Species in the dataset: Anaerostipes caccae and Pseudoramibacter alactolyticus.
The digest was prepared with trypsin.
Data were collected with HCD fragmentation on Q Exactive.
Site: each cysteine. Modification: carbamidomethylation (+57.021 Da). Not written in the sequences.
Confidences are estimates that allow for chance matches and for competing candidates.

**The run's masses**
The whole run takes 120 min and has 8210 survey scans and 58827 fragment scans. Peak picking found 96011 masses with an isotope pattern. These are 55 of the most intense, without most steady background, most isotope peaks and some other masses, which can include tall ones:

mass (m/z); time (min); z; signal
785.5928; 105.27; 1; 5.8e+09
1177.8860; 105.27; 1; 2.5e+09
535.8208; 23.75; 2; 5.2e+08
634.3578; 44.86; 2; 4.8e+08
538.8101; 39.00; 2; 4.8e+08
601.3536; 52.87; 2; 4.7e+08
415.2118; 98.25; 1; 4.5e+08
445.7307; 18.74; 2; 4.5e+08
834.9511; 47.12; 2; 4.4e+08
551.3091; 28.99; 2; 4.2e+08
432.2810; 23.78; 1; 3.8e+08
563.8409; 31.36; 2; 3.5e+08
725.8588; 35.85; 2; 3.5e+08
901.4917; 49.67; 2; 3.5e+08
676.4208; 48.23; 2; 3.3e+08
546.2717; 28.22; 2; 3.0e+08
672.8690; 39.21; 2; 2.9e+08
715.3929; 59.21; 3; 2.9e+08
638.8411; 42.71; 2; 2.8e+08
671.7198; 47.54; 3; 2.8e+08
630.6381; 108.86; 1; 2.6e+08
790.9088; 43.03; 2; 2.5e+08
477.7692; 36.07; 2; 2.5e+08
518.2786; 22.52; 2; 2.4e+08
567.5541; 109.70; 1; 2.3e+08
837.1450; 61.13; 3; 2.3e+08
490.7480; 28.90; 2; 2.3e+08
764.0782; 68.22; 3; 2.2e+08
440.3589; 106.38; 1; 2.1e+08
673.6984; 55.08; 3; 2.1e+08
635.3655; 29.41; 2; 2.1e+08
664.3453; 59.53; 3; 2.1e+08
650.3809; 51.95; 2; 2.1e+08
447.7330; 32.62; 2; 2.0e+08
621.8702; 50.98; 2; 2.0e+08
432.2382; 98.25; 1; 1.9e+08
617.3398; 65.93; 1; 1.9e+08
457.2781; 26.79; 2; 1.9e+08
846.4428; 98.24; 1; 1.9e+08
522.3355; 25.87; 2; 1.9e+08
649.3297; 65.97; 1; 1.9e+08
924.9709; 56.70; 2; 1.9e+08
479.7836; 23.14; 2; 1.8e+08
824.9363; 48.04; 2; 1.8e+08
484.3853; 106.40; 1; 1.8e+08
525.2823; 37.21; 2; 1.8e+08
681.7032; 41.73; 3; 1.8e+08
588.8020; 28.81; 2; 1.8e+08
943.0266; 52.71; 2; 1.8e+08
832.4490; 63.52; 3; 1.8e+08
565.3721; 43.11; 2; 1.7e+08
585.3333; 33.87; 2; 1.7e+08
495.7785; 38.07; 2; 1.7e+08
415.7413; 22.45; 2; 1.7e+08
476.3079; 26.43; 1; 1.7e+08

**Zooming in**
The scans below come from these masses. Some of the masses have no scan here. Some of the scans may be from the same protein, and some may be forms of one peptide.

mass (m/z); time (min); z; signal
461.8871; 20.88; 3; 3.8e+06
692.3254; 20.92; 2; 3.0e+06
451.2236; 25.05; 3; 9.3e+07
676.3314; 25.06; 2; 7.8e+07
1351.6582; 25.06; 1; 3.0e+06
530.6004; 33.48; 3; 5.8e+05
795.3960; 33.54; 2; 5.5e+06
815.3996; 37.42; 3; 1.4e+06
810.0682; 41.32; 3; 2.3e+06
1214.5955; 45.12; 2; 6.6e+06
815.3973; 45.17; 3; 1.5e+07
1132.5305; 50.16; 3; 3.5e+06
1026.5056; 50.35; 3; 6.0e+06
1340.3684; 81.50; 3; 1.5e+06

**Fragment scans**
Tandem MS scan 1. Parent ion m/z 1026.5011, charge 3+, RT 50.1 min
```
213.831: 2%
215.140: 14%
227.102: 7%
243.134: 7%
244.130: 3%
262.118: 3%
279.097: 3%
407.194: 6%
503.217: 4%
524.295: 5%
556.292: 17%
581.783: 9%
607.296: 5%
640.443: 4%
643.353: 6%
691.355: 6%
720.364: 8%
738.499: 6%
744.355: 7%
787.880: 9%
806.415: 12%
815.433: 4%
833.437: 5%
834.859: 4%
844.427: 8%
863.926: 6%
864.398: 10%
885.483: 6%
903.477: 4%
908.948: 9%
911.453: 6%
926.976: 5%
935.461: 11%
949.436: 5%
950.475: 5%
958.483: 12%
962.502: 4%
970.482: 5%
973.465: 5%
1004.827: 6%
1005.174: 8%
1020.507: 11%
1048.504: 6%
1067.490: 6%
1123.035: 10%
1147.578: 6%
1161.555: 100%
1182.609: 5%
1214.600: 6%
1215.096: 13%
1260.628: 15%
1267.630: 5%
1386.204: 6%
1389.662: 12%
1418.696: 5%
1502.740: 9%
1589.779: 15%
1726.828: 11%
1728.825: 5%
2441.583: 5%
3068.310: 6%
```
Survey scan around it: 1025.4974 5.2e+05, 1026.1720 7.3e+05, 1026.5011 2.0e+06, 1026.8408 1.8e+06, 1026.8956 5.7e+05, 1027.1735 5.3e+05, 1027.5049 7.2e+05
Top candidate: EIYDKAIEM(+15.99)QLHSLEVPEEYGGPGLSR with an M+1 precursor
Match confidence: very high, 99%
Other candidates: none close
Protein: Acyl-CoA dehydrogenase, C-terminal domain protein (ANACAC_01346, B0MCQ4, Anaerostipes caccae)
What each peak is: {"215.140": "a2", "227.102": "int(PE)", "243.134": "b2", "244.130": "int(DK)", "279.097": "int(YD)", "407.194": "int(YDK)", "503.217": "b4-18", "643.353": "y7", "720.364": "b6", "744.355": "b12^2", "787.880": "b13^2", "806.415": "y8", "815.433": "b7-18", "833.437": "b7", "844.427": "b14^2", "863.926": "y16^2", "908.948": "b15^2", "911.453": "y17-18^2", "935.461": "y9", "958.483": "b16^2", "962.502": "b8", "1020.507": "parent-17^3", "1161.555": "y11", "1214.600": "y22^2", "1215.096": "y22^2 13C", "1260.628": "y12", "1389.662": "y13", "1502.740": "y14", "1589.779": "y15", "1726.828": "y16"}

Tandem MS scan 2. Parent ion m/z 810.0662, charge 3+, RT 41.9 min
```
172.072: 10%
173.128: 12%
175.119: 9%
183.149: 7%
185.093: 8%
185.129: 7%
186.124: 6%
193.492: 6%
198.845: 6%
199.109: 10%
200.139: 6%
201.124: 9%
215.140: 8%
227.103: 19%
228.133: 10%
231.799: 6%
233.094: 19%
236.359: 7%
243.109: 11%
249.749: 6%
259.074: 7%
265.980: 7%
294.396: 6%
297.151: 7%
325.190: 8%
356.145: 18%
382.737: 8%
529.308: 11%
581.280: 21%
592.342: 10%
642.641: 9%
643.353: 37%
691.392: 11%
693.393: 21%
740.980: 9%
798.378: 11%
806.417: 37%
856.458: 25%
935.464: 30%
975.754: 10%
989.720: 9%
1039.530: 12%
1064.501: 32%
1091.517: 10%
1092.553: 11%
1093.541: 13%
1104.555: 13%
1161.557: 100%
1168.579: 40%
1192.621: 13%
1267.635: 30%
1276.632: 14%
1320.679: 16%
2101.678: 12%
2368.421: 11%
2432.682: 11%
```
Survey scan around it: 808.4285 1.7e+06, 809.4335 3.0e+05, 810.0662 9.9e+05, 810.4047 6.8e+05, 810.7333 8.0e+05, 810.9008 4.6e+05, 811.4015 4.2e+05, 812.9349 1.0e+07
Top candidate: AIEM(+15.99)QLHSLEVPEEYGGPGLSR
Match confidence: high, 90%
Other candidates: none close
Protein: Acyl-CoA dehydrogenase, C-terminal domain protein (ANACAC_01346, B0MCQ4, Anaerostipes caccae)
What each peak is: {"173.128": "int(SL-28)", "175.119": "y1", "185.129": "b2", "199.109": "int(PE-28)", "201.124": "int(SL)", "227.103": "int(PE)", "325.190": "int(GPGL)", "356.145": "int(PEE)", "529.308": "y5", "581.280": "y11^2", "643.353": "y7", "806.417": "y8", "935.464": "y9", "1039.530": "b9", "1064.501": "y10", "1161.557": "y11", "1168.579": "b10", "1267.635": "b11"}

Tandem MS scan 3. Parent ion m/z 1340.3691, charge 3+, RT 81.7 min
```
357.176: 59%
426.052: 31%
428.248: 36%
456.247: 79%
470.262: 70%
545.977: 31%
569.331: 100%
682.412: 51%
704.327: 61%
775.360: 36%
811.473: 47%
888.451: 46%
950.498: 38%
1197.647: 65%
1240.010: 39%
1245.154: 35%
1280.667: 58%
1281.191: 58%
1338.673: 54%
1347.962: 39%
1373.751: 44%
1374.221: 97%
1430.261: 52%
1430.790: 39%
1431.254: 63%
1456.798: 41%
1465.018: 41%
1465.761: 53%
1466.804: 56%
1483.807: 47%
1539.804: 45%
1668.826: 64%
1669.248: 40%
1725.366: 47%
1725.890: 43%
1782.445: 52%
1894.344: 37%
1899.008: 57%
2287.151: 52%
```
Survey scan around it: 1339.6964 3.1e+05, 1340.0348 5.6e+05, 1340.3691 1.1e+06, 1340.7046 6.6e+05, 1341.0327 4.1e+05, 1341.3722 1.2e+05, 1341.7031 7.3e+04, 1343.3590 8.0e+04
Top candidate: VDVAALIEEM(+15.99)AIADAGFATTISASGLGTKPVLIAGNEEQK with an M+2 precursor
Match confidence: high, 90%
Other candidates: none close
Protein: Acyl-CoA dehydrogenase, C-terminal domain protein (ANACAC_01346, B0MCQ4, Anaerostipes caccae)
What each peak is: {"357.176": "int(DVAA)", "428.248": "a5", "456.247": "b5", "569.331": "b6", "682.412": "b7", "704.327": "y6", "775.360": "y7", "888.451": "y8", "1197.647": "y11", "1245.154": "y25^2", "1280.667": "y26^2", "1430.261": "y29^2", "1456.798": "y30-18^2", "1465.761": "y30^2", "1466.804": "y14-17", "1483.807": "y14", "1899.008": "y19"}

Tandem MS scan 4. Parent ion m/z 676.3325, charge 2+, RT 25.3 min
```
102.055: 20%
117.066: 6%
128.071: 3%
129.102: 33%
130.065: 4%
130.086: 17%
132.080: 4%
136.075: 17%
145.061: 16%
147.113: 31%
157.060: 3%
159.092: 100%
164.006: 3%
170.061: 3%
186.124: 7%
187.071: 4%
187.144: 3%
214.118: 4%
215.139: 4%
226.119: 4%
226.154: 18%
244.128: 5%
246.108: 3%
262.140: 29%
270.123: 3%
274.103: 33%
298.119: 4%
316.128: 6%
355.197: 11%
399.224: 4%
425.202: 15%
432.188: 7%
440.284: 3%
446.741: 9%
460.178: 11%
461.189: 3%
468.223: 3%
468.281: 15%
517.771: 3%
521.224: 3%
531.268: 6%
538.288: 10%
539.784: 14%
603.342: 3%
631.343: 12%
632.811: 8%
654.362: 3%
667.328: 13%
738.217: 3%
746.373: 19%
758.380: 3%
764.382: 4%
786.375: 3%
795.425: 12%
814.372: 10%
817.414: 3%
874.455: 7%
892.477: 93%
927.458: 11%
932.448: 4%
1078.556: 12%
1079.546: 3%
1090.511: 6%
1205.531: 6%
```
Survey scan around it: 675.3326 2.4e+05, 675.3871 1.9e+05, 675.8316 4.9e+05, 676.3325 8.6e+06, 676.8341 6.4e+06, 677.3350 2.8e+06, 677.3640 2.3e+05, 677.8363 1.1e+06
Top candidate: SGEWPKEIYDK
Match confidence: very high, 99%
Other candidates: none close
Protein: Acyl-CoA dehydrogenase, C-terminal domain protein (ANACAC_01346, B0MCQ4, Anaerostipes caccae)
What each peak is: {"102.055": "E immonium", "117.066": "a2", "129.102": "y1-18", "130.086": "y1-17", "136.075": "Y immonium", "145.061": "b2", "147.113": "y1", "159.092": "W immonium", "187.071": "int(GE)", "226.154": "int(PK)", "244.128": "y2-18", "246.108": "a3", "262.140": "y2", "274.103": "b3", "298.119": "int(EW-18)", "316.128": "int(EW)", "355.197": "int(PKE)", "425.202": "y3", "432.188": "a4", "446.741": "y7^2", "460.178": "b4", "468.281": "int(PKEI)", "521.224": "int(EIYD)", "531.268": "y8-17^2", "538.288": "y4", "539.784": "y8^2", "631.343": "int(PKEIY)", "632.811": "y10^2", "667.328": "y5", "746.373": "int(PKEIYD)", "786.375": "a7", "795.425": "y6", "814.372": "b7", "892.477": "y7", "927.458": "b8", "1078.556": "y8", "1090.511": "b9"}

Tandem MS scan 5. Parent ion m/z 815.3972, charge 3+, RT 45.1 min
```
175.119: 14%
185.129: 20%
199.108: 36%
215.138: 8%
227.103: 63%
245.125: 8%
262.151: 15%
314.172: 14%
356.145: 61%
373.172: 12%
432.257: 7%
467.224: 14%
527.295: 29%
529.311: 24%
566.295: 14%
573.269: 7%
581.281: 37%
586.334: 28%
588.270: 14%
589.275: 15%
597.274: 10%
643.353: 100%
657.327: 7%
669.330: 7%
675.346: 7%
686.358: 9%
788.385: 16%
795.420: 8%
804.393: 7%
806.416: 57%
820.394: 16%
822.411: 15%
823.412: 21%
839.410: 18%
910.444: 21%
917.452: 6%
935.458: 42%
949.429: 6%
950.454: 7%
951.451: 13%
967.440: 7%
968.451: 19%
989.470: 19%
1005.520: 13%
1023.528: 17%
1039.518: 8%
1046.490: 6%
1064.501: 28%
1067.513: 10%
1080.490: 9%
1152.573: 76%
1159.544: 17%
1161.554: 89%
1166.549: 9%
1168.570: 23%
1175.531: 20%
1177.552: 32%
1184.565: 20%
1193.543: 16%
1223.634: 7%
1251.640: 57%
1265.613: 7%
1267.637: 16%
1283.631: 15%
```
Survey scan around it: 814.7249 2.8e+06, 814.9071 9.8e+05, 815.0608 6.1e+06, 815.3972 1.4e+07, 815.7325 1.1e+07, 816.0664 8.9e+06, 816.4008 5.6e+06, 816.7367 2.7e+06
Top candidate: none found

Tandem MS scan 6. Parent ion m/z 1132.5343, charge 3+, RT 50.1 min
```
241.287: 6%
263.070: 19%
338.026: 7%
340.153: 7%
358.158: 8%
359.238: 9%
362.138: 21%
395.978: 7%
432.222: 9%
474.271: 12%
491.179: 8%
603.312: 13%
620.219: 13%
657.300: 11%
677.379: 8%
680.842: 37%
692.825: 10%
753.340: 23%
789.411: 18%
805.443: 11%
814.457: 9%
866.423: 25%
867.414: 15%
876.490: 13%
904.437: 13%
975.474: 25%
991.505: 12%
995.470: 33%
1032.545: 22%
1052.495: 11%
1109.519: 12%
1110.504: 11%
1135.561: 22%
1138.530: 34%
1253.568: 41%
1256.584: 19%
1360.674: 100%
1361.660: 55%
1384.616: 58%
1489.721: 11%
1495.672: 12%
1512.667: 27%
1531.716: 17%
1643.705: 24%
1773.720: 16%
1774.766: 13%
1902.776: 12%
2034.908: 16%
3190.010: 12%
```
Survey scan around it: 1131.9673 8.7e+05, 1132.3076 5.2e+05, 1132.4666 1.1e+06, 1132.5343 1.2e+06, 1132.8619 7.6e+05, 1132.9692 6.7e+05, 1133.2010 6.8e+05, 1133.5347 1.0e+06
Top candidate: HVCDQIIEGGFGAFCLTEPGAGSDAGAGTTTAVK with an M+1 precursor
Match confidence: high, 90%
Other candidates: none close
Protein: Acyl-CoA dehydrogenase, C-terminal domain protein (ANACAC_01346, B0MCQ4, Anaerostipes caccae)
What each peak is: {"657.300": "b12^2", "677.379": "y7", "680.842": "y16^2", "692.825": "b13^2", "753.340": "b6", "805.443": "y9", "866.423": "b7", "876.490": "y10", "991.505": "y11", "995.470": "b8", "1052.495": "b9", "1109.519": "b10", "1135.561": "y13", "1256.584": "b11", "1360.674": "y16", "1384.616": "b13", "1489.721": "y17", "1531.716": "b14", "2034.908": "b18"}

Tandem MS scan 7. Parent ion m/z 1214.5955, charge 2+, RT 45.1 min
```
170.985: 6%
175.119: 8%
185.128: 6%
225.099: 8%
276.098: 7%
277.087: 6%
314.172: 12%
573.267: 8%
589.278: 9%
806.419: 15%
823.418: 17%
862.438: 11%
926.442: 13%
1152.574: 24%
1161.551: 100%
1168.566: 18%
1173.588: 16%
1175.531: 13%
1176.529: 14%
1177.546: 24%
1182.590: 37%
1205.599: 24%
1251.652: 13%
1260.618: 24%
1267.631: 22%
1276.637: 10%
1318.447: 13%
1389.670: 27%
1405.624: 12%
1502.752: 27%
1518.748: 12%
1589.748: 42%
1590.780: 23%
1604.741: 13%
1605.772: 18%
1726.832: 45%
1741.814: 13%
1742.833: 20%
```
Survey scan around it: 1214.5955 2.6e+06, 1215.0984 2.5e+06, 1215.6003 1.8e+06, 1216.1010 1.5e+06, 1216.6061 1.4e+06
Same neutral mass as scan 2, at another charge, but 3 min later. The peaks in common include that scan's b2, b10, b11, y1, y8 and y11.
Top candidate: AIEM(+15.99)QLHSLEVPEEYGGPGLSR
Match confidence: high, 90%
Other candidates: none close
Protein: Acyl-CoA dehydrogenase, C-terminal domain protein (ANACAC_01346, B0MCQ4, Anaerostipes caccae)
What each peak is: {"175.119": "y1", "185.128": "b2", "225.099": "int(HS)", "277.087": "int(EM(+15.99))", "314.172": "b3", "806.419": "y8", "862.438": "b8-64", "926.442": "b8", "1161.551": "y11", "1168.566": "b10", "1182.590": "parent-64^2", "1205.599": "parent-18^2", "1260.618": "y12", "1267.631": "b11", "1389.670": "y13", "1502.752": "y14", "1604.741": "b14-18", "1605.772": "b14-17", "1726.832": "y16"}

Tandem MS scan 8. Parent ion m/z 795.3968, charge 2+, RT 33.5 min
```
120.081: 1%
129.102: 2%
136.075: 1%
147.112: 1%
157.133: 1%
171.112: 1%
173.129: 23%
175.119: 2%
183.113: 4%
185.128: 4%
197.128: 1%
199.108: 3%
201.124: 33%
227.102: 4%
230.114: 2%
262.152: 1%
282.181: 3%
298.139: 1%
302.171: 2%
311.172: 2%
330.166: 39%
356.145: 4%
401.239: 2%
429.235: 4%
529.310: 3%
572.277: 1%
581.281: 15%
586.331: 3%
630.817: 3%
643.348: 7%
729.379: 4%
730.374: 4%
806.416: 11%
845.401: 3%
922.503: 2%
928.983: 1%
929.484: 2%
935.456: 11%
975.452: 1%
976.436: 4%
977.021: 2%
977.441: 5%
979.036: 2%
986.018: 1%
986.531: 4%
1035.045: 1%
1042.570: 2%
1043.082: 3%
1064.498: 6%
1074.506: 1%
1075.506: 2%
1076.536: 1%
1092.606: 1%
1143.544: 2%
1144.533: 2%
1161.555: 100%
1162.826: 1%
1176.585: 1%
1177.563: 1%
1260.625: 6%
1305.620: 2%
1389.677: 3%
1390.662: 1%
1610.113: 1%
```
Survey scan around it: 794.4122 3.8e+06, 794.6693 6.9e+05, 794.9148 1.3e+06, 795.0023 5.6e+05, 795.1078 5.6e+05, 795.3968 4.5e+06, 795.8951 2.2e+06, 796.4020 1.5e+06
Compared with scan 7, the neutral mass is about 838.40 Da lighter. Recurring here: that scan's y1, y8, y11, y12 and y13. Shifted by that mass: that scan's b10 to 330.166 (b3 here), b11 to 429.235 (b4 here).
Top candidate: SLEVPEEYGGPGLSR
Match confidence: very high, 99%
Other candidates: none close
Protein: Acyl-CoA dehydrogenase, C-terminal domain protein (ANACAC_01346, B0MCQ4, Anaerostipes caccae)
What each peak is: {"136.075": "Y immonium", "171.112": "int(GL)", "173.129": "a2", "175.119": "y1", "183.113": "b2-18", "197.128": "int(VP)", "199.108": "int(PE-28)", "201.124": "b2", "227.102": "int(PE)", "262.152": "y2", "302.171": "a3", "330.166": "b3", "356.145": "int(PEE)", "401.239": "a4", "429.235": "b4", "529.310": "y5", "572.277": "y11-18^2", "581.281": "y11^2", "586.331": "y6", "630.817": "y12^2", "643.348": "y7", "806.416": "y8", "935.456": "y9", "1064.498": "y10", "1143.544": "y11-18", "1144.533": "y11-17", "1161.555": "y11", "1260.625": "y12", "1389.677": "y13"}

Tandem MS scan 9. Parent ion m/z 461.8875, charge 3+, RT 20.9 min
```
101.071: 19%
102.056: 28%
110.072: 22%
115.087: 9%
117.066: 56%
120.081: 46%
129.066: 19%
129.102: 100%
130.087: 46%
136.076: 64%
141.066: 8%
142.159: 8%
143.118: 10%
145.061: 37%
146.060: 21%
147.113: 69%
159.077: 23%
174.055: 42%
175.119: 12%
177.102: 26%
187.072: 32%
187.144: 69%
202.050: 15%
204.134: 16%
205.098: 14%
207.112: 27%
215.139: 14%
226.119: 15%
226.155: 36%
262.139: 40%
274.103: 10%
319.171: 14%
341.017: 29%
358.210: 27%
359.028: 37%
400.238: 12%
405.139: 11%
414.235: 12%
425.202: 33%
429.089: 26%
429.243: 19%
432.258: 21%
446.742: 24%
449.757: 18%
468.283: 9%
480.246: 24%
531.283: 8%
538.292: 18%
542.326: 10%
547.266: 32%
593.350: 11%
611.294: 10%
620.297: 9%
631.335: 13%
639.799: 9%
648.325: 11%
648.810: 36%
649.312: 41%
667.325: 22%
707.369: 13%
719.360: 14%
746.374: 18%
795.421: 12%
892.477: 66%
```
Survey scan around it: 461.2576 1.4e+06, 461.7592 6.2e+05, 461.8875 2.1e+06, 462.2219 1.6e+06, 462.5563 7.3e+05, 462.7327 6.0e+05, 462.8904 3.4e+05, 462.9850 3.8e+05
Relative to scan 4, the neutral mass is about 31.99 Da heavier. Shared peaks include scan 4's y1, y2, y3, y4, y5, y6, y7 and y7^2. Shifted by that mass, divided by the ion's charge: scan 4's y10^2 to 648.810.
Top candidate: SGEW(+31.99)PKEIYDK
Match confidence: high, 90%
Other candidates: none close
Protein: Acyl-CoA dehydrogenase, C-terminal domain protein (ANACAC_01346, B0MCQ4, Anaerostipes caccae)
What each peak is: {"102.056": "E immonium", "117.066": "a2", "129.102": "y1-18", "130.087": "y1-17", "136.076": "Y immonium", "145.061": "b2", "147.113": "y1", "262.139": "y2", "274.103": "b3", "405.139": "int(GEW(+31.99))", "425.202": "y3", "446.742": "y7^2", "468.283": "int(PKEI)", "538.292": "y4", "547.266": "y8-17^2", "611.294": "y9-18^2", "620.297": "y9^2", "639.799": "y10-18^2", "648.810": "y10^2", "649.312": "y5-18", "667.325": "y5", "746.374": "int(PKEIYD)", "795.421": "y6", "892.477": "y7"}

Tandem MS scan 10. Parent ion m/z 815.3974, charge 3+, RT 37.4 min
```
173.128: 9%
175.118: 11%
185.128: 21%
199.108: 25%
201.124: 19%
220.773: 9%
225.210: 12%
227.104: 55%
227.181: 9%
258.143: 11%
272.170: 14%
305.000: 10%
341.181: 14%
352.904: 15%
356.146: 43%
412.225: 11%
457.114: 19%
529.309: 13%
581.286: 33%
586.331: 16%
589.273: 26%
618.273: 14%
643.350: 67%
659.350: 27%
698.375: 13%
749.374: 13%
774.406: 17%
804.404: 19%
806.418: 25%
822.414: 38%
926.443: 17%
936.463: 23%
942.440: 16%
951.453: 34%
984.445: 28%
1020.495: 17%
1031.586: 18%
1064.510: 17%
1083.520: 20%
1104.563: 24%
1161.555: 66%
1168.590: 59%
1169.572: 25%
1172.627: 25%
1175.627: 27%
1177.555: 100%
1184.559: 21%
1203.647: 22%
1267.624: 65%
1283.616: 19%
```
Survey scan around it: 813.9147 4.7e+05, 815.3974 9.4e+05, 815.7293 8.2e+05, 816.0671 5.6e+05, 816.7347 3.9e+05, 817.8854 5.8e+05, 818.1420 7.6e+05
Top candidate: AIEM(+31.99)QLHSLEVPEEYGGPGLSR
Match confidence: very low, 30%
Other candidates: none close
Protein: Acyl-CoA dehydrogenase, C-terminal domain protein (ANACAC_01346, B0MCQ4, Anaerostipes caccae), if the peptide is right
What each peak is: {"175.118": "y1", "185.128": "b2", "258.143": "int(GLS)", "356.146": "int(PEE)", "529.309": "y5", "581.286": "y11^2", "586.331": "y6", "643.350": "y7", "806.418": "y8", "942.440": "b8", "1064.510": "y10", "1083.520": "b20-17^2", "1161.555": "y11", "1184.559": "b10", "1283.616": "b11"}

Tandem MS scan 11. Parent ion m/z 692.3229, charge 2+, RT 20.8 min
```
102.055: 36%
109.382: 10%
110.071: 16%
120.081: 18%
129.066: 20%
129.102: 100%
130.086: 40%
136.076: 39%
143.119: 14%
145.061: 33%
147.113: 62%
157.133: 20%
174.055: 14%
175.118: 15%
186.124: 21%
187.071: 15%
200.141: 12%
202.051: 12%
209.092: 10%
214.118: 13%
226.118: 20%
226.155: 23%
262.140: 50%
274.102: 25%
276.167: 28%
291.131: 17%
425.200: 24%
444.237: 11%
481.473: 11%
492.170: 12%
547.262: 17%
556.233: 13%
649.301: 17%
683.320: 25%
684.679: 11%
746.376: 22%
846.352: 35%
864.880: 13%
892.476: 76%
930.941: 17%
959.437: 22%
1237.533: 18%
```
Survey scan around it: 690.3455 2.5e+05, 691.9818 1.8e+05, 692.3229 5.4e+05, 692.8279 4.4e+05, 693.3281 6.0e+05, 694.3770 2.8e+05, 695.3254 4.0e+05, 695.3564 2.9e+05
Same neutral mass as scan 9, at another charge and at about the same time. The peaks in common include that scan's b2, b3, y1, y2, y3 and y7.
Top candidate: SGEW(+31.99)PKEIYDK
Match confidence: high, 90%
Other candidates: none close
Protein: Acyl-CoA dehydrogenase, C-terminal domain protein (ANACAC_01346, B0MCQ4, Anaerostipes caccae)
What each peak is: {"102.055": "E immonium", "129.102": "y1-18", "130.086": "y1-17", "136.076": "Y immonium", "145.061": "b2", "147.113": "y1", "187.071": "int(GE)", "226.155": "int(PK)", "262.140": "y2", "274.102": "b3", "425.200": "y3", "492.170": "b4", "547.262": "y8-17^2", "683.320": "parent-18^2", "846.352": "b7", "892.476": "y7", "959.437": "b8", "1237.533": "b10"}

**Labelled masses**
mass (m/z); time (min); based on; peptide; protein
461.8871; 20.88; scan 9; SGEW(+31.99)PKEIYDK; Acyl-CoA dehydrogenase, C-terminal domain protein (B0MCQ4)
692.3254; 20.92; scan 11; SGEW(+31.99)PKEIYDK; Acyl-CoA dehydrogenase, C-terminal domain protein (B0MCQ4)
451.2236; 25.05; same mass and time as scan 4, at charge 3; SGEWPKEIYDK; Acyl-CoA dehydrogenase, C-terminal domain protein (B0MCQ4)
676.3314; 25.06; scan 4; SGEWPKEIYDK; Acyl-CoA dehydrogenase, C-terminal domain protein (B0MCQ4)
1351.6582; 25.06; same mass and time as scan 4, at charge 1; SGEWPKEIYDK; Acyl-CoA dehydrogenase, C-terminal domain protein (B0MCQ4)
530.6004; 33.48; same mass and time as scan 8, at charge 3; SLEVPEEYGGPGLSR; Acyl-CoA dehydrogenase, C-terminal domain protein (B0MCQ4)
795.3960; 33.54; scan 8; SLEVPEEYGGPGLSR; Acyl-CoA dehydrogenase, C-terminal domain protein (B0MCQ4)
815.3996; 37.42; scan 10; AIEM(+31.99)QLHSLEVPEEYGGPGLSR (only a guess); Acyl-CoA dehydrogenase, C-terminal domain protein (B0MCQ4), if the peptide is right
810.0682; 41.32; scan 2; AIEM(+15.99)QLHSLEVPEEYGGPGLSR; Acyl-CoA dehydrogenase, C-terminal domain protein (B0MCQ4)
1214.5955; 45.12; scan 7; AIEM(+15.99)QLHSLEVPEEYGGPGLSR; Acyl-CoA dehydrogenase, C-terminal domain protein (B0MCQ4)
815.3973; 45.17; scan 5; unknown; -
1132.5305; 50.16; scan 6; HVCDQIIEGGFGAFCLTEPGAGSDAGAGTTTAVK with an M+1 precursor; Acyl-CoA dehydrogenase, C-terminal domain protein (B0MCQ4)
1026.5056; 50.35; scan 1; EIYDKAIEM(+15.99)QLHSLEVPEEYGGPGLSR with an M+1 precursor; Acyl-CoA dehydrogenase, C-terminal domain protein (B0MCQ4)
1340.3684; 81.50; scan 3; VDVAALIEEM(+15.99)AIADAGFATTISASGLGTKPVLIAGNEEQK with an M+2 precursor; Acyl-CoA dehydrogenase, C-terminal domain protein (B0MCQ4)

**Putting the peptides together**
- Scans 1, 2, 3, 4, 6, 7, 8, 9 and 11: 6 peptides of Acyl-CoA dehydrogenase, C-terminal domain protein (ANACAC_01346, B0MCQ4, Anaerostipes caccae). These scans cover residues 34-106 and 108-141 of its 378 residues. Scan 10 may belong here too.